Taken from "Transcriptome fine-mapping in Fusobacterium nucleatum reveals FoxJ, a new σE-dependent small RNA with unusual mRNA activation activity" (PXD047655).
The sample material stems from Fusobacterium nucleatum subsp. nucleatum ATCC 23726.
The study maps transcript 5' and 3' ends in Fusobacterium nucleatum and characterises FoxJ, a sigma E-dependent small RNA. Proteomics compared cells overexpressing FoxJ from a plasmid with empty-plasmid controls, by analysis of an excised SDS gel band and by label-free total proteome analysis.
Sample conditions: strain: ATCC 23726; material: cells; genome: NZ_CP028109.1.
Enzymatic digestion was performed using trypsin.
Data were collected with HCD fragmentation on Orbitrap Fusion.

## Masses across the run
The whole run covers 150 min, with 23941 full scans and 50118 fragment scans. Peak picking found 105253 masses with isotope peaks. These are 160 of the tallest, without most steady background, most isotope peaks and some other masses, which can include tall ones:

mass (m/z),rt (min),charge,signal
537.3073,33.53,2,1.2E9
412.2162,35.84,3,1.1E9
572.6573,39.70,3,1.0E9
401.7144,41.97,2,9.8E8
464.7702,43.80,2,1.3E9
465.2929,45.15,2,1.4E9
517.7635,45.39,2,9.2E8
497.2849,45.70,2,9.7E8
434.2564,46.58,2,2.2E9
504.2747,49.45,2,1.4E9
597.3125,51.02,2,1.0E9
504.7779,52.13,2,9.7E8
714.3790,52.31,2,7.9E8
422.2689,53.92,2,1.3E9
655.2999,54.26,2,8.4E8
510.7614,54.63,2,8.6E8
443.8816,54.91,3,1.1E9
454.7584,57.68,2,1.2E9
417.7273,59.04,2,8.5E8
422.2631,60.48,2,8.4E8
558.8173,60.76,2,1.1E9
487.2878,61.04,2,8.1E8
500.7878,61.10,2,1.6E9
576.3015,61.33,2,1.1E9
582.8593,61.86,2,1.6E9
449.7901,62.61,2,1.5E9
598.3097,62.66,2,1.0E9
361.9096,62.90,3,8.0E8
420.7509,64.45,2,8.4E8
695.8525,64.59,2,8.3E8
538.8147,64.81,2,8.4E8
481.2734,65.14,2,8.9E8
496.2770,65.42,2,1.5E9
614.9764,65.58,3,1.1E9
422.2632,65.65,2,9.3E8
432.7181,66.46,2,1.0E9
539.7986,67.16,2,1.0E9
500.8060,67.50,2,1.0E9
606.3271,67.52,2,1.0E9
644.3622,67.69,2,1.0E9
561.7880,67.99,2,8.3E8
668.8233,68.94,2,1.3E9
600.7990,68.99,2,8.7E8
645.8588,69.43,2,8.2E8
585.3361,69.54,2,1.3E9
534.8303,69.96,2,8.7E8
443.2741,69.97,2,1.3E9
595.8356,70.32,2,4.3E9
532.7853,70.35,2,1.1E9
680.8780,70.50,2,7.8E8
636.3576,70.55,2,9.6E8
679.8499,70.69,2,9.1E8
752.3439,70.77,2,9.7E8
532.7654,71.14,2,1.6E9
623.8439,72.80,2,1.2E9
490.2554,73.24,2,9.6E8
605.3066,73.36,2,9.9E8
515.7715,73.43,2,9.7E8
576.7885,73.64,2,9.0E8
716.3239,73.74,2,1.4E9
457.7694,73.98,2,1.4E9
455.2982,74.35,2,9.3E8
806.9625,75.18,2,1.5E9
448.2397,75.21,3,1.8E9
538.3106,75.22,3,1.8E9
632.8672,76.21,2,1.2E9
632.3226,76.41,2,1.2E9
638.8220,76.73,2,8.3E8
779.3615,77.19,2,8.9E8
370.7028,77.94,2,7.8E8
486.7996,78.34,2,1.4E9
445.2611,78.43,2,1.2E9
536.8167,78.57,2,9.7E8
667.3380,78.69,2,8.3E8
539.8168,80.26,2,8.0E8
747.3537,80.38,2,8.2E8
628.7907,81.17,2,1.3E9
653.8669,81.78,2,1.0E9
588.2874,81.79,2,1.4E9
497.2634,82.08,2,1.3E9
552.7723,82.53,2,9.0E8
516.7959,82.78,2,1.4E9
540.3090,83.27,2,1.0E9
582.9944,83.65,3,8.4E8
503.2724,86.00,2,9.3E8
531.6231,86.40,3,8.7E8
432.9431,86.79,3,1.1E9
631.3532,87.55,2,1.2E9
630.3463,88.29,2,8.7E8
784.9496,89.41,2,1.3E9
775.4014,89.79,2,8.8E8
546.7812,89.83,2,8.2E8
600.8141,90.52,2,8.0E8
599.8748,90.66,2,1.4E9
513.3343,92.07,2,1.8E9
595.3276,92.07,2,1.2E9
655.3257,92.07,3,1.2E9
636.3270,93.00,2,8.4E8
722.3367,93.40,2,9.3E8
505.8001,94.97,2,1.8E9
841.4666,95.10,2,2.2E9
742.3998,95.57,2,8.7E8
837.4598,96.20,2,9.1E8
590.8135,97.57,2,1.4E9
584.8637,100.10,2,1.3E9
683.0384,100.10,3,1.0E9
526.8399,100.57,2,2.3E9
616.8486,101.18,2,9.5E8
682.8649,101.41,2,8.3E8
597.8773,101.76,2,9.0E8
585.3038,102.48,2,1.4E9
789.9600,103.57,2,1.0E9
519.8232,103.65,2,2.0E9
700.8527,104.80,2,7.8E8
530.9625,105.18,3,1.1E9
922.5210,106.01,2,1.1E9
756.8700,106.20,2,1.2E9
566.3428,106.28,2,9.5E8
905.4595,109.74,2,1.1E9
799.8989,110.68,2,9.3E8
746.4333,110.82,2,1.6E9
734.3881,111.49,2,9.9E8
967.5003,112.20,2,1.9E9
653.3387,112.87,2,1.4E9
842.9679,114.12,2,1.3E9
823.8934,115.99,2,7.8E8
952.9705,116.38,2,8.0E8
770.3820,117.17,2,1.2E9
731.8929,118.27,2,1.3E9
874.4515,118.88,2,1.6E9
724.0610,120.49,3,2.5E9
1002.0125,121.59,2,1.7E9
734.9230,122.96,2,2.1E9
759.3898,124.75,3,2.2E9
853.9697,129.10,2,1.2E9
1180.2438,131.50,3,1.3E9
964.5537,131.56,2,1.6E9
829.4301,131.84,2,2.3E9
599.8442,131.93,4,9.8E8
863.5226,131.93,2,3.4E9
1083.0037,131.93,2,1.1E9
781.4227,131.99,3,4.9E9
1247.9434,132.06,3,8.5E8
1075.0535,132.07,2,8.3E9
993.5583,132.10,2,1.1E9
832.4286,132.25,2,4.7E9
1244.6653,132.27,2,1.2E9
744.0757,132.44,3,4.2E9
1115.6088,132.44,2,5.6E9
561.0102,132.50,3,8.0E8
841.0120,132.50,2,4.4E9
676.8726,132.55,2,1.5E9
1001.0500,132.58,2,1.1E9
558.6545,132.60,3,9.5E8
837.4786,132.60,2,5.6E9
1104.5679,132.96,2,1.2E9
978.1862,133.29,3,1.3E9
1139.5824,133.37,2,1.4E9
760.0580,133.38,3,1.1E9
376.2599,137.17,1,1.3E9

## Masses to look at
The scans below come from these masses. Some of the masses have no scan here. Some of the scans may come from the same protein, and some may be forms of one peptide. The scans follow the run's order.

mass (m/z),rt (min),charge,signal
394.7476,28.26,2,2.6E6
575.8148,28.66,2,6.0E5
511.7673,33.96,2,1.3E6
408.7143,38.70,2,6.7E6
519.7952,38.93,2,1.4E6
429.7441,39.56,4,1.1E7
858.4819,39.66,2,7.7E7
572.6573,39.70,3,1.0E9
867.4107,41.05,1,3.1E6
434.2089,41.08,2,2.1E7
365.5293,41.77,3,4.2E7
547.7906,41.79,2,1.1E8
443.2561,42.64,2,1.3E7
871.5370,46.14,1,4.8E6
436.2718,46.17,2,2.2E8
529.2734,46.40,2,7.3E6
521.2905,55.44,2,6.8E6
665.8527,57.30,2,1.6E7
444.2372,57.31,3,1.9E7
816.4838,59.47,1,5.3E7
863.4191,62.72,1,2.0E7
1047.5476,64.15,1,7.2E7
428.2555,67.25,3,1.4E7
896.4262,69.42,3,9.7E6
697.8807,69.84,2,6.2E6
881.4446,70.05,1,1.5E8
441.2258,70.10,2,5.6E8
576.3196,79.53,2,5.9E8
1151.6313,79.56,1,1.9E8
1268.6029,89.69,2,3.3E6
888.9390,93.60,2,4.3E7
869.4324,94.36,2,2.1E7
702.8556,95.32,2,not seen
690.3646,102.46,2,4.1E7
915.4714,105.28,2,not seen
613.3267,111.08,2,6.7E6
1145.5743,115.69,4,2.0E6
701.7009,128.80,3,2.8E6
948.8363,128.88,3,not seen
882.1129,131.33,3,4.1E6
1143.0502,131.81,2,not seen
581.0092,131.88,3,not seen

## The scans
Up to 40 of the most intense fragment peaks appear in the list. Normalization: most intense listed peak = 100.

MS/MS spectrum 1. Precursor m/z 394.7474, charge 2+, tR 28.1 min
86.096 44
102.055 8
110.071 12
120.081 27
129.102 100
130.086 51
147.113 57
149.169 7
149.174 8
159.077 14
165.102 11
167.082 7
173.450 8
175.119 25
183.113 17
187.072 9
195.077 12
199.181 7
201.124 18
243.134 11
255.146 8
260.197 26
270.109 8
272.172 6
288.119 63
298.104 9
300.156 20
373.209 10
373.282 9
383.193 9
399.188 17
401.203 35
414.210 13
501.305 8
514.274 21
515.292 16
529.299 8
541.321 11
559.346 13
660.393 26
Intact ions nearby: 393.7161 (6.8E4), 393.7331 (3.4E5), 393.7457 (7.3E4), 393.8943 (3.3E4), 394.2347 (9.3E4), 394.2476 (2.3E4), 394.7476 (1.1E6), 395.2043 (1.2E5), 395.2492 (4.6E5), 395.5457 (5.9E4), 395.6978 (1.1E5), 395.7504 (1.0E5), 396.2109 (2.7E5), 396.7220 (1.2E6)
Peak assignments: 86.096 (imm L/I), 102.055 (imm E), 129.102 (y1-H2O), 130.086 (y1-NH3), 147.113 (y1), 260.197 (y2), 270.109 (int TGE-H2O), 288.119 (int TGE), 300.156 (int GEL), 373.282 (y3), 399.188 (b4-NH3), 401.203 (int TGEL), 501.305 (a5), 529.299 (b5), 559.346 (y5), 660.393 (y6)
What it could be:
#1 KTGELIK (prob. 95%)
Protein: LytR/CpsA/Psr regulator C-terminal domain-containing protein (HMPREF0397_1146, D5RD61)

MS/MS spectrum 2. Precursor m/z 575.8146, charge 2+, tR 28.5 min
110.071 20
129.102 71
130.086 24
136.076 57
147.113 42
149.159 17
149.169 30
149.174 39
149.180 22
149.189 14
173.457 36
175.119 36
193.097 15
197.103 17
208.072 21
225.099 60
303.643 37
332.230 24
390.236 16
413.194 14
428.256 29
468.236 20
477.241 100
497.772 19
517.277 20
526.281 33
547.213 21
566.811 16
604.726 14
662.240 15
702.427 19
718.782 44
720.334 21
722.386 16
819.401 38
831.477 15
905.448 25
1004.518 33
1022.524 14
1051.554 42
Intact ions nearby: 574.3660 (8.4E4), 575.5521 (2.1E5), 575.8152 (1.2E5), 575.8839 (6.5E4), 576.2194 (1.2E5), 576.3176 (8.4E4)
Peak assignments: 129.102 (a2), 130.086 (y1-NH3), 136.076 (imm Y), 147.113 (y1), 332.230 (y3), 497.772 (y8²⁺), 517.277 (y9-H2O²⁺), 526.281 (y9²⁺), 566.811 (p-H2O²⁺), 702.427 (y6), 819.401 (b7), 831.477 (y7), 1004.518 (b9), 1051.554 (y9)
What it could be:
#1 VGYEVRDGKK (prob. 99%)
Protein: Large ribosomal subunit protein uL24 (rplX, Q8RIG6)

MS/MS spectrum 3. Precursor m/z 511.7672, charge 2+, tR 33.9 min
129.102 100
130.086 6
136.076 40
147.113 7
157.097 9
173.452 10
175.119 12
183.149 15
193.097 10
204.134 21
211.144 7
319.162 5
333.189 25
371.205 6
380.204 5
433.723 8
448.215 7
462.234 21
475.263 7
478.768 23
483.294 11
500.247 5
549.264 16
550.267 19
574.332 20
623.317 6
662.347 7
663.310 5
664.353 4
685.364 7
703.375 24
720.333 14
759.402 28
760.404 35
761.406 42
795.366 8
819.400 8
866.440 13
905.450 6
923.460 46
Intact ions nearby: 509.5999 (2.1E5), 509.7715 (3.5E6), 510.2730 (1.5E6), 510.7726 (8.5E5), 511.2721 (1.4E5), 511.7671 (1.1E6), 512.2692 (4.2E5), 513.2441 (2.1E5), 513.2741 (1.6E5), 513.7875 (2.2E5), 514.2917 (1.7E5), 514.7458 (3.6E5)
Against scan 2, this peptide measures about 128.09 Da lighter. Recurring here: scan 2's b7 and y1. Moved by the same mass, divided by the ion's charge: scan 2's y3 to 204.134 (y2 here), y6 to 574.332 (y5 here), y7 to 703.375 (y6 here), y8²⁺ to 433.723 (y7²⁺ here), y9 to 923.460 (y8 here).
Peak assignments: 129.102 (a2), 130.086 (y1-NH3), 136.076 (imm Y), 147.113 (y1), 157.097 (b2), 204.134 (y2), 319.162 (y3), 371.205 (int VRD), 433.723 (y7²⁺), 462.234 (y8²⁺), 475.263 (y4), 500.247 (int EVRD), 574.332 (y5), 685.364 (y6-H2O), 703.375 (y6), 819.400 (b7), 866.440 (y7), 905.450 (y8-H2O), 923.460 (y8)
What it could be:
#1 VGYEVRDGK (prob. 99%)
Protein: Large ribosomal subunit protein uL24 (rplX, Q8RIG6)

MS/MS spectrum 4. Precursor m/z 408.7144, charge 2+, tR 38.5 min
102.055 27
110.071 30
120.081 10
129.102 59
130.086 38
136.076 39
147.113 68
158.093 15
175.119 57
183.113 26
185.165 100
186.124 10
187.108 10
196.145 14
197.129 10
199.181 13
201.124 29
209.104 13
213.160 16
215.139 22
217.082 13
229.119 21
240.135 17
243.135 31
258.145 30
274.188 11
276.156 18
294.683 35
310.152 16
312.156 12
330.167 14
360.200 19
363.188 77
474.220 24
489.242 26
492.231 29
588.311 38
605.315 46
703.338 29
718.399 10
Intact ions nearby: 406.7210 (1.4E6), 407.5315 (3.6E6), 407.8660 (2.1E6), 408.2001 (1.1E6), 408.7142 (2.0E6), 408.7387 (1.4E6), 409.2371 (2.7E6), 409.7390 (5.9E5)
Peak assignments: 102.055 (imm E), 158.093 (y1-NH3), 175.119 (y1), 201.124 (a2), 229.119 (b2), 360.200 (y3), 489.242 (y4), 588.311 (y5), 703.338 (y6)
What it could be:
#1 LDVENAR (prob. 98%)
Protein: LytR/CpsA/Psr regulator C-terminal domain-containing protein (HMPREF0397_1146, D5RD61)

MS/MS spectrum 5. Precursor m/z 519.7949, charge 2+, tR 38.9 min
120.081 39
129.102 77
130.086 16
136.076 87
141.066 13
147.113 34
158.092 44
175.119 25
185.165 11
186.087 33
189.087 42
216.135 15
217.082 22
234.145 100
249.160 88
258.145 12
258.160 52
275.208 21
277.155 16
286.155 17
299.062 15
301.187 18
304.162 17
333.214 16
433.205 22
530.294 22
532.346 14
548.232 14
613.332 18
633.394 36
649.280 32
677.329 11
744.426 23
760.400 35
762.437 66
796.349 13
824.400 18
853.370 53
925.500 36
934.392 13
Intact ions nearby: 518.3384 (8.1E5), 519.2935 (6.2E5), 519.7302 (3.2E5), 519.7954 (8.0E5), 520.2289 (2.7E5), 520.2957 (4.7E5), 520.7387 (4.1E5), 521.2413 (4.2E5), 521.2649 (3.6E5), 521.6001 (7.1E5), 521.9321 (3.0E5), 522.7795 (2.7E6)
Peak assignments: 129.102 (y1-H2O), 130.086 (y1-NH3), 136.076 (imm Y), 147.113 (y1), 249.160 (a2), 258.145 (int SGL), 258.160 (y5-NH3²⁺), 275.208 (y2), 277.155 (b2), 532.346 (y5), 633.394 (y6), 744.426 (y7-H2O), 762.437 (y7), 925.500 (y8)
What it could be:
#1 LYETSGLKK (prob. 99%)
Protein: RCK N-terminal domain-containing protein (HMPREF0397_0603, D5RBL8)
Another precursor seems to contribute: SEFM(+15.99)TQGPK, charge 2, m/z 520.74; its peaks: 217.082 (b2), 301.187 (y3), 530.294 (y5), 677.329 (y6), 824.400 (y7)

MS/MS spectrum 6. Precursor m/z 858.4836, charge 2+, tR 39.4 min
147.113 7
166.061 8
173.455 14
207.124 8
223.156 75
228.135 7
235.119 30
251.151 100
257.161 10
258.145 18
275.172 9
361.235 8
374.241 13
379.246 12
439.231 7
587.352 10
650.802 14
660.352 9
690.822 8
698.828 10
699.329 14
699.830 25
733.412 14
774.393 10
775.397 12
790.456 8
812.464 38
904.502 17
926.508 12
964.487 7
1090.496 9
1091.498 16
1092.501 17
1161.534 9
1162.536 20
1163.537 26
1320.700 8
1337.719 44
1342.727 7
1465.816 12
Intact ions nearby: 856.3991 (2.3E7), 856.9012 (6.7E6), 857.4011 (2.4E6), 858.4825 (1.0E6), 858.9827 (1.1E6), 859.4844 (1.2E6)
Peak assignments: 147.113 (y1), 223.156 (a2), 228.135 (int QV), 251.151 (b2), 257.161 (y2-H2O), 258.145 (y2-NH3), 275.172 (y2), 361.235 (b3-H2O), 374.241 (y3), 379.246 (b3), 439.231 (int QVNP), 587.352 (y6), 733.412 (y14²⁺), 790.456 (b7), 812.464 (y8), 904.502 (b8), 926.508 (y9), 1320.700 (y13-NH3), 1337.719 (y13), 1342.727 (b13), 1465.816 (y14)
What it could be:
#1 HLKPSQVNPQGGVVQK (prob. 99%)
Protein: Large ribosomal subunit protein uL24 (rplX, Q8RIG6)

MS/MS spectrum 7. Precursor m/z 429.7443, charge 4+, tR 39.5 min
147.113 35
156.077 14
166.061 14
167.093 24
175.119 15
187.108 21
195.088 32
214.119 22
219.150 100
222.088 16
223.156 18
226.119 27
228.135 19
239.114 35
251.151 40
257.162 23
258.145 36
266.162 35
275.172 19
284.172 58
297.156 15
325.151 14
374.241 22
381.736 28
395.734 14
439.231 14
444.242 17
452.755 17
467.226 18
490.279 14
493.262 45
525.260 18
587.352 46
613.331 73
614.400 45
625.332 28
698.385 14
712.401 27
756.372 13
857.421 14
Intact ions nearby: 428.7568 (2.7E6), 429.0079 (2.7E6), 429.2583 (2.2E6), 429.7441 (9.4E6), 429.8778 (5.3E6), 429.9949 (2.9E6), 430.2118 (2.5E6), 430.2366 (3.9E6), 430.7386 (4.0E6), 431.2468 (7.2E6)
Same neutral mass as scan 6, in a different charge state and at about the same time. Recurring here: scan 6's b2, y1, y2, y3 and y6.
Peak assignments: 147.113 (y1), 214.119 (int GGV), 223.156 (a2), 251.151 (b2), 257.162 (y2-H2O), 258.145 (y2-NH3), 275.172 (y2), 374.241 (y3), 395.734 (b7²⁺), 439.231 (int QVNP), 444.242 (b8-NH3²⁺), 452.755 (b8²⁺), 587.352 (y6), 613.331 (b12-H2O²⁺), 698.385 (y7-NH3), 712.401 (b14-H2O²⁺)
What it could be:
#1 HLKPSQVNPQGGVVQK (prob. 90%)
Protein: Large ribosomal subunit protein uL24 (rplX, Q8RIG6)

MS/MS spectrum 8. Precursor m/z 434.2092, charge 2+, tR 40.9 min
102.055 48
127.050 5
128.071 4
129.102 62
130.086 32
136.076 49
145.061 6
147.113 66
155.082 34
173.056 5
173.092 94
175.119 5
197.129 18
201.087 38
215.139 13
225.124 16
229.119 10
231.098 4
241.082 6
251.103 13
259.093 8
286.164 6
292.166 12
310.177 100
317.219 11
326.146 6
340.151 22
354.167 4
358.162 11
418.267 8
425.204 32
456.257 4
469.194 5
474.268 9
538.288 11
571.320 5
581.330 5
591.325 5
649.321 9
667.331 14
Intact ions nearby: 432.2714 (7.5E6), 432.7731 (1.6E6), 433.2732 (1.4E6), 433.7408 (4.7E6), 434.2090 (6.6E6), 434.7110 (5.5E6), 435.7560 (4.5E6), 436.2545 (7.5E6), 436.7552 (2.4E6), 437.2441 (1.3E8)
Peak assignments: 102.055 (imm E), 129.102 (y1-H2O), 130.086 (y1-NH3), 136.076 (imm Y), 147.113 (y1), 173.092 (a2), 201.087 (b2), 229.119 (int ID), 231.098 (int EE-CO), 241.082 (int EE-H2O), 259.093 (int EE), 292.166 (y2-H2O), 310.177 (y2), 340.151 (int EID-H2O), 358.162 (int EID), 425.204 (y3), 538.288 (y4), 649.321 (y5-H2O), 667.331 (y5)
What it could be:
#1 AEEIDYK (prob. 99%)
Protein: Small ribosomal subunit protein bS18 (rpsR, Q8RIE4)

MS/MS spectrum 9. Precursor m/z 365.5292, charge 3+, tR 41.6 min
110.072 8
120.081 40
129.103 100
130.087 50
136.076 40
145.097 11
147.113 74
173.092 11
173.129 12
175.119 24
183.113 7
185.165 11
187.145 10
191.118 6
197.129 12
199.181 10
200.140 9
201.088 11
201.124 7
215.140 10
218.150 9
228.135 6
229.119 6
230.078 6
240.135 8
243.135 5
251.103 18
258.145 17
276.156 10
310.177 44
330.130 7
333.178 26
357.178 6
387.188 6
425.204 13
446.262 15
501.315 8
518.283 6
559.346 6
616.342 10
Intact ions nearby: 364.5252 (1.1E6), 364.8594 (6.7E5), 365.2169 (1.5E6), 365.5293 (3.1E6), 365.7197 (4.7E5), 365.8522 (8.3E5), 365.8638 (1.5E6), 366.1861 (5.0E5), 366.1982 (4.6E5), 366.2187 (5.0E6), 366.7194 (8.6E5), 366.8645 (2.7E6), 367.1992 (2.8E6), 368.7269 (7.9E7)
Compared with scan 8, the neutral mass is about 227.16 Da heavier. Recurring here: scan 8's y1, y2 and y3.
Peak assignments: 129.103 (y1-H2O), 130.087 (y1-NH3), 136.076 (imm Y), 147.113 (y1), 310.177 (y2), 330.130 (int AEE), 425.204 (y3)
What it could be:
#1 VKAEEIDYK (prob. 90%)
Protein: Small ribosomal subunit protein bS18 (rpsR, Q8RIE4)

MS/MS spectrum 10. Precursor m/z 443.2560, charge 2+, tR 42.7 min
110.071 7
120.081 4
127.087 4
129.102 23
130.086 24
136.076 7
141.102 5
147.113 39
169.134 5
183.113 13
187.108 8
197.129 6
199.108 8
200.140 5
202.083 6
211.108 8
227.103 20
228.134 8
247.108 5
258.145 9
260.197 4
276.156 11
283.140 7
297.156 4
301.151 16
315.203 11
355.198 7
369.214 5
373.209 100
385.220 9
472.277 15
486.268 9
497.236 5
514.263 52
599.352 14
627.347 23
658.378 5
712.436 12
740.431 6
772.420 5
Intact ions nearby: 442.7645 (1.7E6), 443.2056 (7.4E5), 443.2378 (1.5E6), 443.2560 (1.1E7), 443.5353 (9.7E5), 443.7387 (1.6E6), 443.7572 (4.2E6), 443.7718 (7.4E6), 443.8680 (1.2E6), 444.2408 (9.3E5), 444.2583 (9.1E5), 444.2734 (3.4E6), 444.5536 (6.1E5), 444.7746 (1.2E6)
Peak assignments: 129.102 (y1-H2O), 130.086 (y1-NH3), 147.113 (y1), 169.134 (int VP-CO), 187.108 (int SV), 197.129 (int VP), 199.108 (int PE-CO), 200.140 (a2), 202.083 (int NS), 211.108 (b2-NH3), 227.103 (int PE), 228.134 (b2), 258.145 (y2-H2O), 276.156 (y2), 283.140 (int NSV-H2O), 297.156 (b3-H2O), 301.151 (int NSV), 355.198 (y3-H2O), 373.209 (y3), 472.277 (y4), 658.378 (y6), 772.420 (y7)
What it could be:
#1 INSVVPEK (prob. 99%)
Protein: LytR/CpsA/Psr regulator C-terminal domain-containing protein (HMPREF0397_1146, D5RD61)
Another precursor seems to contribute: RVEEILK, charge 2, m/z 443.77; its peaks: 260.197 (y2), 385.220 (b3), 514.263 (b4), 627.347 (b5), 740.431 (b6)

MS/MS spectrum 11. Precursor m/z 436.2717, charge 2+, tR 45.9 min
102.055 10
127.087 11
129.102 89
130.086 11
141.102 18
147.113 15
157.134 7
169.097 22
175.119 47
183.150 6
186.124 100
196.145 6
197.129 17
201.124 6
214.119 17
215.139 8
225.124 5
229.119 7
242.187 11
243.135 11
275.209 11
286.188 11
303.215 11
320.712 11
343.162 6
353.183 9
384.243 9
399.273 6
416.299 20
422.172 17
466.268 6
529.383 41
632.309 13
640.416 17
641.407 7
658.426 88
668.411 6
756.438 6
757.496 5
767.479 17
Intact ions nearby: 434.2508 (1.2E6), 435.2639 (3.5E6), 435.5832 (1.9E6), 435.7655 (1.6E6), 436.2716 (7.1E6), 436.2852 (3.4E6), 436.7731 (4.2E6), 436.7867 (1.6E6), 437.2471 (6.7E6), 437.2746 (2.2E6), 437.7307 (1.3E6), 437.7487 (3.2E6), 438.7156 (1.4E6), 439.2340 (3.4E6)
Peak assignments: 102.055 (imm E), 175.119 (y1), 186.124 (a2), 201.124 (int VE-CO), 214.119 (b2), 215.139 (int EL-CO), 225.124 (int EL-H2O), 229.119 (int VE), 242.187 (int LK), 243.135 (int EL), 286.188 (y2-NH3), 303.215 (y2), 320.712 (y5-H2O²⁺), 343.162 (b3), 399.273 (y3-NH3), 416.299 (y3), 529.383 (y4), 640.416 (y5-H2O), 658.426 (y5), 757.496 (y6)
What it could be:
#1 NVELLKR (prob. 99%)
Protein: Small ribosomal subunit protein bS18 (rpsR, Q8RIE4)

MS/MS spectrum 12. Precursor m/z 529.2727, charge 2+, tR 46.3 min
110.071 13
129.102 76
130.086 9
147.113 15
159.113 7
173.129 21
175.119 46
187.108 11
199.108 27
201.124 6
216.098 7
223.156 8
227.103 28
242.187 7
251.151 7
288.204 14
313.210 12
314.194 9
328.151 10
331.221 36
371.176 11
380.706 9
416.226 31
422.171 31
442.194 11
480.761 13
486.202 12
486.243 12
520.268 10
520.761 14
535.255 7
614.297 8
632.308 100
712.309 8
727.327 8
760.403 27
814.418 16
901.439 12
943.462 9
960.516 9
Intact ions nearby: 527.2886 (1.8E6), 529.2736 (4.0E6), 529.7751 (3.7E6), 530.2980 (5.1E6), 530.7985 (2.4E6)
Peak assignments: 175.119 (y1), 199.108 (a2), 227.103 (b2), 313.210 (y2-H2O), 314.194 (y2-NH3), 328.151 (b3), 331.221 (y2), 416.226 (y7²⁺), 442.194 (b4), 486.243 (y4-NH3), 520.268 (p-H2O²⁺), 520.761 (p-NH3²⁺), 727.327 (b7), 814.418 (y7-NH3), 943.462 (y8-NH3)
What it could be:
#1 PETNIGDRR (prob. 99%)
Protein: LytR/CpsA/Psr regulator C-terminal domain-containing protein (HMPREF0397_1146, D5RD61)

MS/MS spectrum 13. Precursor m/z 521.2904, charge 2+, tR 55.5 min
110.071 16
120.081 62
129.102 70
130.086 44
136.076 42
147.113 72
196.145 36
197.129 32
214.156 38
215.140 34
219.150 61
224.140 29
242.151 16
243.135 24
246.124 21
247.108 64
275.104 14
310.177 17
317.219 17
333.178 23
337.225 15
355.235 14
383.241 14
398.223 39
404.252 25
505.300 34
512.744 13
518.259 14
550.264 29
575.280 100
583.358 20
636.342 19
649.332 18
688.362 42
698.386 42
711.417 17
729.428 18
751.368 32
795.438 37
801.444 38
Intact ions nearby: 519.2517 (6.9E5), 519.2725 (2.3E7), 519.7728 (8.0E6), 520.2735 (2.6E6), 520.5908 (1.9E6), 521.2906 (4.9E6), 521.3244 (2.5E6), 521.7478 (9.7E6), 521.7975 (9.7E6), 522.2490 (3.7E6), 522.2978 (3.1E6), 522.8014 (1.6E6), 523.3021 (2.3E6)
Peak assignments: 110.071 (imm H), 120.081 (imm F), 129.102 (y1-H2O), 130.086 (y1-NH3), 147.113 (y1), 219.150 (a2), 383.241 (y3), 398.223 (y7²⁺), 550.264 (int PDSLH), 583.358 (y5), 649.332 (int PDSLHV), 698.386 (y6), 795.438 (y7)
What it could be:
#1 FVPDSLHVK (prob. 99%)
Protein: Large ribosomal subunit protein uL24 (rplX, Q8RIG6)
Another precursor seems to contribute: QLLIGGQGEK, charge 2, m/z 521.80; its peaks: 242.151 (b2), 333.178 (y3), 355.235 (b3), 518.259 (y5), 575.280 (y6), 688.362 (y7), 801.444 (y8)

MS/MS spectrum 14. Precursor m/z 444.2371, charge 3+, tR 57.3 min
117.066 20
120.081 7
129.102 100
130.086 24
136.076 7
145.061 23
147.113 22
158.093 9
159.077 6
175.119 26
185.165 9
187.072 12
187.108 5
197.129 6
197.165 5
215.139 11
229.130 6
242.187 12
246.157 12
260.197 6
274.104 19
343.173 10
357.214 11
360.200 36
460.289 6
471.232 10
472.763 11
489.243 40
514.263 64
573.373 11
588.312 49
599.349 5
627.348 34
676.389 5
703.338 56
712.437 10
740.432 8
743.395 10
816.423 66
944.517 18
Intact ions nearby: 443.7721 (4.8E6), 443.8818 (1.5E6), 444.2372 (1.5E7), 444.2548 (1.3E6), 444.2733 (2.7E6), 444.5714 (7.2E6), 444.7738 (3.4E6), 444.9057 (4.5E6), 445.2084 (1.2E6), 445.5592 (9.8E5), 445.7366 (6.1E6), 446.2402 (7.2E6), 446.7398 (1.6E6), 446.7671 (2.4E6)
Relative to scan 4, the neutral mass is about 514.28 Da heavier. The peaks in common include that scan's y1, y3, y4, y5 and y6. Moved by the same mass: that scan's b2 to 743.395 (b7 here).
Peak assignments: 117.066 (a2), 145.061 (b2), 158.093 (y1-NH3), 159.077 (int GE-CO), 175.119 (y1), 187.072 (int GE), 229.130 (y2-NH3), 242.187 (int IK), 246.157 (y2), 274.104 (b3), 343.173 (y3-NH3), 357.214 (int KLD), 360.200 (y3), 471.232 (y4-H2O), 472.763 (y8²⁺), 489.243 (y4), 588.312 (y5), 703.338 (y6), 743.395 (b7), 816.423 (y7), 944.517 (y8)
What it could be:
#1 SGEIKLDVENAR (prob. 99%)
Protein: LytR/CpsA/Psr regulator C-terminal domain-containing protein (HMPREF0397_1146, D5RD61)

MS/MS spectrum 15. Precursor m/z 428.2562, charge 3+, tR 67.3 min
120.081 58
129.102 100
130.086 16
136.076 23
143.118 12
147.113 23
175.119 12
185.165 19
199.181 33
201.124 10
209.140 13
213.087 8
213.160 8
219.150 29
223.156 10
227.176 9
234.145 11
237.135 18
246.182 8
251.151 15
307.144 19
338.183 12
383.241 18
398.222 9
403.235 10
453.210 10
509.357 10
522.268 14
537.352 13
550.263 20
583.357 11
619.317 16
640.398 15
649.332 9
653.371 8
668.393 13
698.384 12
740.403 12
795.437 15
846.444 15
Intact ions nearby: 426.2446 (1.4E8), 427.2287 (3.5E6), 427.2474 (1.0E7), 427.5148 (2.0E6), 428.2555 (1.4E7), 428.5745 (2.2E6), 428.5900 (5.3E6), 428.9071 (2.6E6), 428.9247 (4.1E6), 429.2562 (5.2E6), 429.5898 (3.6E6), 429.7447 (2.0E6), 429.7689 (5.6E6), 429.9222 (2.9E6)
Against scan 13, this peptide measures about 241.18 Da heavier. Recurring here: that scan's y1, y3, y5, y6, y7 and y7²⁺.
Peak assignments: 120.081 (imm F), 129.102 (y1-H2O), 130.086 (y1-NH3), 147.113 (y1), 246.182 (y2), 338.183 (int SLH), 383.241 (y3), 398.222 (y7²⁺), 453.210 (int DSLH), 550.263 (int PDSLH), 583.357 (y5), 649.332 (int PDSLHV), 698.384 (y6), 795.437 (y7)
What it could be:
#1 IKFVPDSLHVK (prob. 99%)
Protein: Large ribosomal subunit protein uL24 (rplX, Q8RIG6)

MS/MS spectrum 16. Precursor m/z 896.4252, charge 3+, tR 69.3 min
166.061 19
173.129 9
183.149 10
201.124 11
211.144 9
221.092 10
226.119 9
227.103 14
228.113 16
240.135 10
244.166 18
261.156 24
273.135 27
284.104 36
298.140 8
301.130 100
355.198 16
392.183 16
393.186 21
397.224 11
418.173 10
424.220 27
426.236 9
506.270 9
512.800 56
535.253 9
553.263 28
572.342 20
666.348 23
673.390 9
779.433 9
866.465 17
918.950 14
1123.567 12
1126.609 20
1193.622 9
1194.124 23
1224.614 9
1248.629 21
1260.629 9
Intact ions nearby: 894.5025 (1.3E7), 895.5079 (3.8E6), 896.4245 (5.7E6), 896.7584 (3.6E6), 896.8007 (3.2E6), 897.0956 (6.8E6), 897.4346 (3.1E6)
Peak assignments: 261.156 (y2), 355.198 (int PEK), 418.173 (b5-H2O), 424.220 (y3), 535.253 (y4-H2O), 553.263 (y4), 666.348 (y5), 779.433 (y6), 866.465 (y7), 918.950 (y15²⁺), 1123.567 (y9), 1224.614 (y10)
What it could be:
#1 AGYGSISSQPEKEETEQSIIEYNK (prob. 90%)
Protein: LytR/CpsA/Psr regulator C-terminal domain-containing protein (HMPREF0397_1146, D5RD61)

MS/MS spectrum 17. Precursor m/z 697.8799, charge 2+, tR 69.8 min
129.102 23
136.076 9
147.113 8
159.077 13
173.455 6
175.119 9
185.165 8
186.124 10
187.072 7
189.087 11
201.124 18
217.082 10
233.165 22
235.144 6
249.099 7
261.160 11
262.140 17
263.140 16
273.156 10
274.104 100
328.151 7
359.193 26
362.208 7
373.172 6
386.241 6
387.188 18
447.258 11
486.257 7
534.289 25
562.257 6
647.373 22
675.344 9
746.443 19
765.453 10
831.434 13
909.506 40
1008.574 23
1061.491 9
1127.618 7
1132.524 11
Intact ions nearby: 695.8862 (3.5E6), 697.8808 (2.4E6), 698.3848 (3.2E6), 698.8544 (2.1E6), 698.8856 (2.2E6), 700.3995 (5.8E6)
Peak assignments: 129.102 (y1-H2O), 136.076 (imm Y), 147.113 (y1), 159.077 (b2), 186.124 (int GK), 201.124 (int IS), 235.144 (int VY-CO), 262.140 (y2), 263.140 (int VY), 273.156 (int SGK), 274.104 (b3), 359.193 (a4), 362.208 (int VYV), 386.241 (int ISGK), 387.188 (b4), 447.258 (y4), 486.257 (b5), 534.289 (y5), 647.373 (y6), 746.443 (y7), 909.506 (y8), 1008.574 (y9)
What it could be:
#1 TGDIVYVISGKDK (prob. 99%)
Protein: Large ribosomal subunit protein uL24 (rplX, Q8RIG6)

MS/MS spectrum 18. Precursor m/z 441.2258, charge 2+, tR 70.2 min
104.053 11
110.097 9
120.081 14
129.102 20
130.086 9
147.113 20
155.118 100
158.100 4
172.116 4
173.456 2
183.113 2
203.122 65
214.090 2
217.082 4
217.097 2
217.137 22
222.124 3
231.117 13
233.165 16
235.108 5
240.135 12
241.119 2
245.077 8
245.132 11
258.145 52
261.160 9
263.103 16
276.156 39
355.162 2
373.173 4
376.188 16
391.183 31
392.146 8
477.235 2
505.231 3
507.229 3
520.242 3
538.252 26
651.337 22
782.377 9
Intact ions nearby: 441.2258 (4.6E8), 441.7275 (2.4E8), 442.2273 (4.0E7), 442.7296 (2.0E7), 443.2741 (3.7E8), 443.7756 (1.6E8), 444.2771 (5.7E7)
Peak assignments: 104.053 (imm M), 120.081 (imm F), 129.102 (y1-H2O), 130.086 (y1-NH3), 147.113 (y1), 203.122 (a2), 217.082 (int DE-CO), 217.137 (int ML-CO), 231.117 (b2), 233.165 (int LF-CO), 235.108 (int FD-CO), 245.077 (int DE), 245.132 (int ML), 258.145 (y2-H2O), 261.160 (int LF), 263.103 (int FD), 276.156 (y2), 373.173 (y3-H2O), 376.188 (int LFD), 391.183 (y3), 392.146 (int FDE), 505.231 (int LFDE), 507.229 (int MLFD), 520.242 (y4-H2O), 538.252 (y4), 651.337 (y5), 782.377 (y6)
What it could be:
#1 VMLFDEK (prob. 99%)
Protein: Large ribosomal subunit protein uL24 (rplX, Q8RIG6)

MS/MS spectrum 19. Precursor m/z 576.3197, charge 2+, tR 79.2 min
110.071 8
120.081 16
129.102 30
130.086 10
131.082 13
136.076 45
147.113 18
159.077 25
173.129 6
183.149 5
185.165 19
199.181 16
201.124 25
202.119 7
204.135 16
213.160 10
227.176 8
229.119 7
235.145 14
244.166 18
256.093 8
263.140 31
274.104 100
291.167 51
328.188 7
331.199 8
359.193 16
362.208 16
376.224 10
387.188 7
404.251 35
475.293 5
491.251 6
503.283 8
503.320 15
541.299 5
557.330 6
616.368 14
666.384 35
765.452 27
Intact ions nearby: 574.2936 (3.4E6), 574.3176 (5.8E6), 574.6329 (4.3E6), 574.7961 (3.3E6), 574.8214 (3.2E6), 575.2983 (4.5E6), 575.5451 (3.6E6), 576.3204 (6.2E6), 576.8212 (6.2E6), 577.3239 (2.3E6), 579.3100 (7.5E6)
Compared with scan 17, this peptide measures about 243.12 Da lighter. Recurring here: that scan's b2, b3, b4 and y1. Moved by the same mass: that scan's y4 to 204.135 (y2 here), y5 to 291.167 (y3 here), y6 to 404.251 (y4 here), y7 to 503.320 (y5 here), y8 to 666.384 (y6 here).
Peak assignments: 129.102 (y1-H2O), 130.086 (y1-NH3), 131.082 (a2), 136.076 (imm Y), 147.113 (y1), 159.077 (b2), 173.129 (int IS-CO), 185.165 (int IV-CO), 201.124 (int IS), 204.135 (y2), 213.160 (int IV), 229.119 (int DI), 235.145 (int VY-CO), 256.093 (b3-H2O), 263.140 (int VY), 274.104 (b3), 291.167 (y3), 328.188 (int DIV), 359.193 (a4), 362.208 (int VYV), 376.224 (int IVY), 387.188 (b4), 404.251 (y4), 475.293 (int IVYV), 491.251 (int DIVY), 503.320 (y5), 666.384 (y6), 765.452 (y7)
What it could be:
#1 TGDIVYVISGK (prob. 99%)
Protein: Large ribosomal subunit protein uL24 (rplX, Q8RIG6)
Another precursor seems to contribute: IKSDLPINQVIATSPK, charge 3, m/z 575.33; its peaks: 244.166 (y2), 331.199 (y3), 503.283 (y5), 557.330 (b5), 616.368 (y6)

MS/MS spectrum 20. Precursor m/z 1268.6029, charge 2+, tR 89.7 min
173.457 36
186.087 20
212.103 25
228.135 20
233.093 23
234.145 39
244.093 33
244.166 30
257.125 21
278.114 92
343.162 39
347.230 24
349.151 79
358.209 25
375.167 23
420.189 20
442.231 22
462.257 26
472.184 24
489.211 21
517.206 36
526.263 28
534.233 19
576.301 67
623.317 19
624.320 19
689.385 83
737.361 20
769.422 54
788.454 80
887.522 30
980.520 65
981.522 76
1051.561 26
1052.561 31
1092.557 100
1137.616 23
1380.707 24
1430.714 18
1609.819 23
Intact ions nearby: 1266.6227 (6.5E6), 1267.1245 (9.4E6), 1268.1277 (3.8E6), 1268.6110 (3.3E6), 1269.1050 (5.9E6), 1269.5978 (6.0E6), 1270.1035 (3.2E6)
Peak assignments: 186.087 (int NA), 228.135 (int LN), 234.145 (y2), 244.093 (int QD), 257.125 (int NAA), 278.114 (b2), 343.162 (int LND), 347.230 (y3), 349.151 (b3), 420.189 (b4), 442.231 (int VLND), 462.257 (y4), 517.206 (b5-NH3), 534.233 (b5), 576.301 (y5), 689.385 (y6), 788.454 (y7), 887.522 (y8), 1137.616 (y10), 1380.707 (y12), 1609.819 (y14)
What it could be:
#1 YNAANYETTQDQSYVVLNDISK (prob. 99%)
Protein: LytR/CpsA/Psr regulator C-terminal domain-containing protein (HMPREF0397_1146, D5RD61)
Another precursor seems to contribute: SLDEGATLMSVNTYAPNPSNINPK, charge 2, m/z 1267.12; its peaks: 244.166 (y2), 358.209 (y3), 769.422 (y7), 980.520 (y9), 1051.561 (y10)

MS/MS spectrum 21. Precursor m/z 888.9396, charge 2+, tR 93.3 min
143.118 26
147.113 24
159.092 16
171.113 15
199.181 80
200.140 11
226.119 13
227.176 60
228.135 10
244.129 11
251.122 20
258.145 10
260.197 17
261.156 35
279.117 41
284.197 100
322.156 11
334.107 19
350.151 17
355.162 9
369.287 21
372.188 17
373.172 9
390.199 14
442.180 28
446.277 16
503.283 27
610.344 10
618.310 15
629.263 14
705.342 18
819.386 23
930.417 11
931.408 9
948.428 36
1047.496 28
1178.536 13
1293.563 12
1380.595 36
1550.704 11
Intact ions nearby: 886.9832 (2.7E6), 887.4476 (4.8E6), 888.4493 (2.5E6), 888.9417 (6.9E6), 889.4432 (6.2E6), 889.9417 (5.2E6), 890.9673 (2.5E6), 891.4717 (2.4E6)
Peak assignments: 143.118 (int LG-CO), 147.113 (y1), 171.113 (int LG), 199.181 (a2), 227.176 (b2), 244.129 (y2-NH3), 258.145 (int GIS), 261.156 (y2), 284.197 (b3), 334.107 (int SDM), 372.188 (y3-H2O), 373.172 (y3-NH3), 390.199 (y3), 503.283 (y4), 618.310 (y5), 705.342 (y6), 819.386 (y7), 930.417 (y8-H2O), 931.408 (y8-NH3), 948.428 (y8), 1047.496 (y9), 1178.536 (y10), 1293.563 (y11), 1380.595 (y12), 1550.704 (y14)
What it could be:
#1 ILGISDMVENSDLENK (prob. 99%)
Protein: LytR/CpsA/Psr regulator C-terminal domain-containing protein (HMPREF0397_1146, D5RD61)

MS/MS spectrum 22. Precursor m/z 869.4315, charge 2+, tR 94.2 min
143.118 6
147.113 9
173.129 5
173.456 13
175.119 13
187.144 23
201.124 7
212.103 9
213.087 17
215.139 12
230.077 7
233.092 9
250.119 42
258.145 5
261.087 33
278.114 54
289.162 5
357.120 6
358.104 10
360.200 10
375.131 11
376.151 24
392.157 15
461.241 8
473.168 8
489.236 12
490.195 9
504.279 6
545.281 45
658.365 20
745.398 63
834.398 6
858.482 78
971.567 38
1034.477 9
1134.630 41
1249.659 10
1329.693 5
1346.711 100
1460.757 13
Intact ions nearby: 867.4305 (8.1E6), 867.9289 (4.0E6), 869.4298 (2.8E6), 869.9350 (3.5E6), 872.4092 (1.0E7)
Peak assignments: 173.129 (int LS-CO), 175.119 (y1), 201.124 (int LS), 212.103 (int NP), 213.087 (int PD), 250.119 (a2), 258.145 (int SIG), 261.087 (b2-NH3), 278.114 (b2), 289.162 (y3), 360.200 (y4), 375.131 (b3-NH3), 376.151 (int PDY), 392.157 (b3), 489.236 (int PDYI), 490.195 (int YNPD), 545.281 (y6), 658.365 (y7), 745.398 (y8), 858.482 (y9), 971.567 (y10), 1134.630 (y11), 1249.659 (y12), 1329.693 (y13-NH3), 1346.711 (y13), 1460.757 (y14)
What it could be:
#1 NYNPDYILSIGQAGGR (prob. 99%)
Protein: a variant or close relative of Pyrrolidone-carboxylate peptidase (pcp, Q8RI83)

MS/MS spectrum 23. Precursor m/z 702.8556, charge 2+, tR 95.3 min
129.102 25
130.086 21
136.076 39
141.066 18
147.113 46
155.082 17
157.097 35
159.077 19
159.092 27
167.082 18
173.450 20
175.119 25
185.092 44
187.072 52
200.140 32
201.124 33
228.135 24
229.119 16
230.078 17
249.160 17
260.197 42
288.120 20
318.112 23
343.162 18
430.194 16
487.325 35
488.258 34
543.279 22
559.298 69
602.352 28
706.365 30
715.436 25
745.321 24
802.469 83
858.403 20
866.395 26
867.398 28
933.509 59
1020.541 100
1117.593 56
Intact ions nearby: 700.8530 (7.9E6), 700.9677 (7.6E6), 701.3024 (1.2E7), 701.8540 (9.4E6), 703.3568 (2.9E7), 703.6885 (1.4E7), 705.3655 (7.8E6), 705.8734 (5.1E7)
Peak assignments: 129.102 (y1-H2O), 130.086 (y1-NH3), 147.113 (y1), 157.097 (int PS-CO), 159.077 (a2), 167.082 (int PS-H2O), 185.092 (int PS), 187.072 (b2), 200.140 (int NI-CO), 201.124 (int SL), 228.135 (int NI), 229.119 (int LD), 230.078 (int DN), 260.197 (y2), 288.120 (b3), 343.162 (int LDN), 430.194 (int SLDN), 487.325 (y4), 559.298 (y10²⁺), 602.352 (y5), 715.436 (y6), 802.469 (y7), 933.509 (y8), 1020.541 (y9), 1117.593 (y10)
What it could be:
#1 ADTPSMSLDNILK (prob. 99%)
Protein: Pyrrolidone-carboxylate peptidase (pcp, Q8RI83)

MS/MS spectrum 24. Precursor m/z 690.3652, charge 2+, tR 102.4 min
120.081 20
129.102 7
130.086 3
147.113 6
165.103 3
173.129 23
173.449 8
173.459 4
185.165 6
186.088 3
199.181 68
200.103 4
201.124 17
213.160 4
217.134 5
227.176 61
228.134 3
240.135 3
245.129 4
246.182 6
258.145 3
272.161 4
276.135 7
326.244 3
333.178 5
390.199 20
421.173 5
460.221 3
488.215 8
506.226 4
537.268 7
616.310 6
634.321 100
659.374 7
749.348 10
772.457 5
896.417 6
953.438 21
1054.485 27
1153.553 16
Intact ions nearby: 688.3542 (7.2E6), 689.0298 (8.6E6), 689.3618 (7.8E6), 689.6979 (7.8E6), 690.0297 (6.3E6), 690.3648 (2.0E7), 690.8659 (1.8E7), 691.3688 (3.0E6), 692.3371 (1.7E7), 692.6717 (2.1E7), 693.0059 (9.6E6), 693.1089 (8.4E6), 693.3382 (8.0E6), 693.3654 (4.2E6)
Peak assignments: 120.081 (imm F), 129.102 (y1-H2O), 130.086 (y1-NH3), 147.113 (y1), 173.129 (int VT-CO), 185.165 (int LV-CO), 199.181 (a2), 201.124 (int VT), 213.160 (int LV), 217.134 (int PF-CO), 227.176 (b2), 245.129 (int PF), 258.145 (y2-H2O), 326.244 (b3), 333.178 (y3), 390.199 (y4), 421.173 (int TGFD), 488.215 (int PFGGE), 537.268 (y5), 616.310 (y6-H2O), 634.321 (y6), 749.348 (y7), 896.417 (y8), 953.438 (y9), 1054.485 (y10), 1153.553 (y11)
What it could be:
#1 ILVTGFDPFGGEK (prob. 99%)
Protein: Pyrrolidone-carboxylate peptidase (pcp, Q8RI83)

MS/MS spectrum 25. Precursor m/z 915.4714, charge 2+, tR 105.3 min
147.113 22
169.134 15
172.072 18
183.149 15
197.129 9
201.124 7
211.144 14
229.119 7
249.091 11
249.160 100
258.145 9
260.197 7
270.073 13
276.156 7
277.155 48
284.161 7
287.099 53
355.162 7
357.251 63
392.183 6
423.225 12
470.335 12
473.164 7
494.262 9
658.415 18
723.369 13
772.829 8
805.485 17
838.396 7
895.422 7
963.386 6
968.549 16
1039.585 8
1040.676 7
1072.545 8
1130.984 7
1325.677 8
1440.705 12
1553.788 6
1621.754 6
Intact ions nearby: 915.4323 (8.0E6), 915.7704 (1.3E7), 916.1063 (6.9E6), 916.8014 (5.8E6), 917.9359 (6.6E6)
Peak assignments: 147.113 (y1), 183.149 (int LP-CO), 201.124 (int LD-CO), 211.144 (int LP), 229.119 (int LD), 249.160 (a2), 260.197 (y2), 277.155 (b2), 287.099 (int GDN), 357.251 (y3), 392.183 (int YLD), 470.335 (y4), 658.415 (y6), 805.485 (y7), 968.549 (y8), 1039.585 (y9), 1325.677 (y12), 1440.705 (y13), 1553.788 (y14)
What it could be:
#1 IYLDGDNAYFSTLPIK (prob. 99%)
Protein: Pyrrolidone-carboxylate peptidase (pcp, Q8RI83)

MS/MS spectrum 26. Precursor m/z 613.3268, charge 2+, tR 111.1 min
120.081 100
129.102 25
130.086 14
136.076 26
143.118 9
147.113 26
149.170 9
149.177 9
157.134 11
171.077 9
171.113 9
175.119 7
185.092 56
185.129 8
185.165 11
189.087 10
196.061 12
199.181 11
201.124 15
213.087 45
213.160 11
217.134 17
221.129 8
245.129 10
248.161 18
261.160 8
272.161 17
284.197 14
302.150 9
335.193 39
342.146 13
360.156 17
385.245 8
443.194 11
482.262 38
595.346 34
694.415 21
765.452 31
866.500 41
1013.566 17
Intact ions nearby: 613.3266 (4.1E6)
Peak assignments: 120.081 (imm F), 129.102 (y1-H2O), 130.086 (y1-NH3), 143.118 (int AV-CO), 147.113 (y1), 171.077 (int ST-H2O), 171.113 (int AV), 185.092 (a2), 185.165 (int VL-CO), 189.087 (int ST), 213.087 (b2), 213.160 (int VL), 217.134 (int PF-CO), 245.129 (int PF), 248.161 (y2), 261.160 (int LF), 272.161 (int TAV), 284.197 (int AVL), 335.193 (y3), 342.146 (b3-H2O), 360.156 (b3), 385.245 (int TAVL), 443.194 (b4-H2O), 482.262 (y4), 595.346 (y5), 694.415 (y6), 765.452 (y7), 866.500 (y8), 1013.566 (y9)
What it could be:
#1 DPFTAVLFSTK (prob. 99%)
Protein: RCK N-terminal domain-containing protein (HMPREF0397_0603, D5RBL8)

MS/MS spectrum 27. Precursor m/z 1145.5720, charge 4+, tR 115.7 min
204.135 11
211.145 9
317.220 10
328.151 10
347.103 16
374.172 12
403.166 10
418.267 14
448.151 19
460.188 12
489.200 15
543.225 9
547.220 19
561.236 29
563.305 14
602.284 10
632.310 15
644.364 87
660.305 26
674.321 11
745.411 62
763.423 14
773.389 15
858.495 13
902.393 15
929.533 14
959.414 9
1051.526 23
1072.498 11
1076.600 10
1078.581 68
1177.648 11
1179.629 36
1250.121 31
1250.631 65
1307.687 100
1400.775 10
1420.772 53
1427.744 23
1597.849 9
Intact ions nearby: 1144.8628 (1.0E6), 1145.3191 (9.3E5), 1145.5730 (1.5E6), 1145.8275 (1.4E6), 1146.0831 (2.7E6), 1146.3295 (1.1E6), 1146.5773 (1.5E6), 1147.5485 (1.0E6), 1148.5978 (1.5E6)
Peak assignments: no ion series assigned
What it could be: none found

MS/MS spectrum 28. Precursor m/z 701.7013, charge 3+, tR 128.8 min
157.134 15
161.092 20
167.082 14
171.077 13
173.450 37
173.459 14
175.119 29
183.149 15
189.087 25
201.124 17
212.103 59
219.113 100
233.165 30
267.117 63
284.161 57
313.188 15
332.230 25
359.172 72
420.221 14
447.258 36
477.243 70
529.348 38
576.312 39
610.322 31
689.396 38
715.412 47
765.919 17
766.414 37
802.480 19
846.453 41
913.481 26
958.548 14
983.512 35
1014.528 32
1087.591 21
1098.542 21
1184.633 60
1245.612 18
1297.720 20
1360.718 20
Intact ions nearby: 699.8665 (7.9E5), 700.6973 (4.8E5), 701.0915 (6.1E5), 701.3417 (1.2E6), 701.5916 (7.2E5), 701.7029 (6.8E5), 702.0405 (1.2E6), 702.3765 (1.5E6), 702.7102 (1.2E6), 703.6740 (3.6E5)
Peak assignments: 157.134 (a2), 313.188 (b3), 765.919 (y13²⁺), 958.548 (y7), 1087.591 (y8), 1360.718 (y11)
What it could be:
#1 IAQMEGLSSVEELLNRWK (prob. 90%)
Protein: RCK N-terminal domain-containing protein (HMPREF0397_0603, D5RBL8)

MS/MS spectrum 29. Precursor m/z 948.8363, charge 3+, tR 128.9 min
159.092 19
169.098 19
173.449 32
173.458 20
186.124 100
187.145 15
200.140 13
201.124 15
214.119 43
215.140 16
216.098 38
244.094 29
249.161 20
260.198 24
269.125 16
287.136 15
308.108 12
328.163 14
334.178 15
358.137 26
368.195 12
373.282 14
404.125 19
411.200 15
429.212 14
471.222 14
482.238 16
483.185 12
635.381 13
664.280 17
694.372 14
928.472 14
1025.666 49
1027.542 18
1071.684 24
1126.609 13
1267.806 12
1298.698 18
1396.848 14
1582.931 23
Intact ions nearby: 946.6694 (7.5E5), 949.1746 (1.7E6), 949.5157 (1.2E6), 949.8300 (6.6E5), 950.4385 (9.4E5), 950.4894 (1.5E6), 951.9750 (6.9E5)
Peak assignments: 159.092 (imm W), 186.124 (a2), 187.145 (y3²⁺), 201.124 (int SI), 214.119 (b2), 216.098 (int NT), 244.094 (int EN), 260.198 (y2), 269.125 (int NTA-H2O), 287.136 (int NTA), 308.108 (int FC(+57.02)), 328.163 (b3), 373.282 (y3), 404.125 (int C(+57.02)EN), 411.200 (b4-H2O), 429.212 (b4), 482.238 (b5-H2O), 1025.666 (y9), 1267.806 (y11), 1396.848 (y12), 1582.931 (y13)
What it could be:
#1 NVNTAVFC(+57.02)ENIWENKPLIESIILK (prob. 65%)
#2 NVNTAVFC(+57.02)ENIWENKPLIESILLK (prob. 25%)
I/L variants: identical fragment masses.
Protein: RCK N-terminal domain-containing protein (HMPREF0397_0603, D5RBL8)

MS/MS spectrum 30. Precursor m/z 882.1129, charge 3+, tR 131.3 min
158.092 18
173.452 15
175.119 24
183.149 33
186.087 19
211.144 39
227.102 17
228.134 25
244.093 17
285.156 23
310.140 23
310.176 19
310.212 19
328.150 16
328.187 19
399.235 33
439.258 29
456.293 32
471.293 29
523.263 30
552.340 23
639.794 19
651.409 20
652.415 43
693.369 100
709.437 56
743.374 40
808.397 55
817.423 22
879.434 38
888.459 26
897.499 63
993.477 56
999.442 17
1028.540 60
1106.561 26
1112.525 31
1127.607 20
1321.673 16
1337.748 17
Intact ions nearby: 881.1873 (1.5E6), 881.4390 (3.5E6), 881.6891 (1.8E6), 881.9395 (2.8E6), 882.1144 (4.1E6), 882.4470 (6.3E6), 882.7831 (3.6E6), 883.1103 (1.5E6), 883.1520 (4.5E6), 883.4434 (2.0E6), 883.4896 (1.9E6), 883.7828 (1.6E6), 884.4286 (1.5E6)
Peak assignments: 158.092 (a2), 175.119 (y1), 186.087 (b2), 228.134 (int GIG), 244.093 (int AN(+0.98)G), 285.156 (b3), 328.187 (int LVD), 523.263 (y5), 693.369 (y7), 808.397 (y8), 879.434 (y9), 993.477 (y10), 999.442 (b9), 1106.561 (y11), 1112.525 (b10)
What it could be:
#1 NAVDELNENILVDVLNAN(+0.98)GIGGYAR (prob. 90%)
Protein: LytR/CpsA/Psr regulator C-terminal domain-containing protein (HMPREF0397_1146, D5RD61)

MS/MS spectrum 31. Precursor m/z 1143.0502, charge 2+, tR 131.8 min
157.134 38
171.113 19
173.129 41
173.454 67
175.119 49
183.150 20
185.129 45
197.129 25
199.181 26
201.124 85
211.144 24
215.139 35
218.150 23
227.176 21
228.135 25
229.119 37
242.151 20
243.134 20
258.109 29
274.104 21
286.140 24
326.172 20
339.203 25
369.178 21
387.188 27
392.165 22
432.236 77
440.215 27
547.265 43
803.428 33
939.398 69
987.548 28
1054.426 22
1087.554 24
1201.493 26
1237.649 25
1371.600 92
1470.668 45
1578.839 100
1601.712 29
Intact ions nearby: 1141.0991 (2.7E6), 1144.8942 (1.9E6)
Peak assignments: no ion series assigned
What it could be: no peptide assigned

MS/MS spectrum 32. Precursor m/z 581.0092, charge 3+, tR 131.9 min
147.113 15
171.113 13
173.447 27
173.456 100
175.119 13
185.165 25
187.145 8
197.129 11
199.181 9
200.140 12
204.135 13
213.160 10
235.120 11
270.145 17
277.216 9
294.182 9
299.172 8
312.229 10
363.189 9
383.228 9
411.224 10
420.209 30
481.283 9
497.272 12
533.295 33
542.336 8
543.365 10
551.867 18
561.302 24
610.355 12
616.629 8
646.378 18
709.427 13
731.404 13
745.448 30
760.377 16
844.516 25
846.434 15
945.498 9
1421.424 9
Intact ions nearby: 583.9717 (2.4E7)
Peak assignments: 147.113 (y1), 270.145 (b3-H2O), 299.172 (int LAN), 312.229 (int IVV), 363.189 (y3), 383.228 (int PTLA), 420.209 (y4), 497.272 (int PTLAN), 533.295 (y5), 610.355 (int PTLANI), 646.378 (y6), 745.448 (y7), 844.516 (y8)
What it could be:
#1 SSIPTLANIVVIIGSEK (prob. 90%)
Protein: LytR/CpsA/Psr regulator C-terminal domain-containing protein (HMPREF0397_1146, D5RD61)

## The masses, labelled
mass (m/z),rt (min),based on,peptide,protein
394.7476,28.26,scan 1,KTGELIK,LytR/CpsA/Psr regulator C-terminal domain-containing protein (D5RD61)
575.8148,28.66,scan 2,VGYEVRDGKK,rplX
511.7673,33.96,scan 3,VGYEVRDGK,rplX
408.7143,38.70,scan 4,LDVENAR,LytR/CpsA/Psr regulator C-terminal domain-containing protein (D5RD61)
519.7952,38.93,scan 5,LYETSGLKK,RCK N-terminal domain-containing protein (D5RBL8)
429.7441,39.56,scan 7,HLKPSQVNPQGGVVQK,rplX
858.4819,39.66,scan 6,HLKPSQVNPQGGVVQK,rplX
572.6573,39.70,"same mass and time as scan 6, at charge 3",HLKPSQVNPQGGVVQK,rplX
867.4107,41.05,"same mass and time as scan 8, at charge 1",AEEIDYK,rpsR
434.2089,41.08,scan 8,AEEIDYK,rpsR
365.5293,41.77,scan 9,VKAEEIDYK,rpsR
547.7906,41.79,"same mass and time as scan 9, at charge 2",VKAEEIDYK,rpsR
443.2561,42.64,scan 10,INSVVPEK,LytR/CpsA/Psr regulator C-terminal domain-containing protein (D5RD61)
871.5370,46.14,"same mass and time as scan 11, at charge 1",NVELLKR,rpsR
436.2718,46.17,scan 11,NVELLKR,rpsR
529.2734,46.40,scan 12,PETNIGDRR,LytR/CpsA/Psr regulator C-terminal domain-containing protein (D5RD61)
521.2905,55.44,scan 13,FVPDSLHVK,rplX
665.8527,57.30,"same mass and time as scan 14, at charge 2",SGEIKLDVENAR,LytR/CpsA/Psr regulator C-terminal domain-containing protein (D5RD61)
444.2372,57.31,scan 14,SGEIKLDVENAR,LytR/CpsA/Psr regulator C-terminal domain-containing protein (D5RD61)
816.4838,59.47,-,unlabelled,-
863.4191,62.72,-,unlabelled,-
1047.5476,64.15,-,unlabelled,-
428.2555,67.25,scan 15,IKFVPDSLHVK,rplX
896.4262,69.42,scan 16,AGYGSISSQPEKEETEQSIIEYNK,LytR/CpsA/Psr regulator C-terminal domain-containing protein (D5RD61)
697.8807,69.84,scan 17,TGDIVYVISGKDK,rplX
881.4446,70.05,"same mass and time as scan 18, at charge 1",VMLFDEK,rplX
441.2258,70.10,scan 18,VMLFDEK,rplX
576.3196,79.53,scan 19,TGDIVYVISGK,rplX
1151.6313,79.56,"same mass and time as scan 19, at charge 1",TGDIVYVISGK,rplX
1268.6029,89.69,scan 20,YNAANYETTQDQSYVVLNDISK,LytR/CpsA/Psr regulator C-terminal domain-containing protein (D5RD61)
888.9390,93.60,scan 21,ILGISDMVENSDLENK,LytR/CpsA/Psr regulator C-terminal domain-containing protein (D5RD61)
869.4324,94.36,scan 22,NYNPDYILSIGQAGGR,a variant or close relative of pcp
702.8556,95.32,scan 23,ADTPSMSLDNILK,pcp
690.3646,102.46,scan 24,ILVTGFDPFGGEK,pcp
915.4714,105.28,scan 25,IYLDGDNAYFSTLPIK,pcp
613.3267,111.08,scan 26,DPFTAVLFSTK,RCK N-terminal domain-containing protein (D5RBL8)
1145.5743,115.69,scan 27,unlabelled,-
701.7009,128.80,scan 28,IAQMEGLSSVEELLNRWK,RCK N-terminal domain-containing protein (D5RBL8)
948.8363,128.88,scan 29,NVNTAVFC(+57.02)ENIWENKPLIESIILK (I or L uncertain),RCK N-terminal domain-containing protein (D5RBL8)
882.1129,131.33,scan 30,NAVDELNENILVDVLNAN(+0.98)GIGGYAR,LytR/CpsA/Psr regulator C-terminal domain-containing protein (D5RD61)
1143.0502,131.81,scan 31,unlabelled,-
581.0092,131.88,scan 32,SSIPTLANIVVIIGSEK,LytR/CpsA/Psr regulator C-terminal domain-containing protein (D5RD61)

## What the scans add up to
- Scans 1, 4, 10, 12, 14, 16, 20, 21, 30 and 32: 10 peptides of LytR/CpsA/Psr regulator C-terminal domain-containing protein (HMPREF0397_1146, D5RD61). These scans cover residues 93-100, 109-120, 123-131, 150-181, 188-209, 230-246, 271-294 and 306-321 of its 327 residues.
- Scans 2, 3, 6, 7, 13, 15, 17, 18 and 19: 8 peptides of Large ribosomal subunit protein uL24 (rplX, Q8RIG6). These scans cover residues 6-29, 56-71, 80-86 and 93-102 of its 113 residues.
- Scans 5, 26, 28 and 29: 4 peptides of RCK N-terminal domain-containing protein (HMPREF0397_0603, D5RBL8). These scans cover residues 266-274, 381-391, 410-433 and 517-534 of its 618 residues.
- Scans 8, 9 and 11: 3 peptides of Small ribosomal subunit protein bS18 (rpsR, Q8RIE4). These scans cover residues 13-28 of its 72 residues.
- Scans 22, 23, 24 and 25: 4 peptides of Pyrrolidone-carboxylate peptidase (pcp, Q8RI83) or of its close relatives.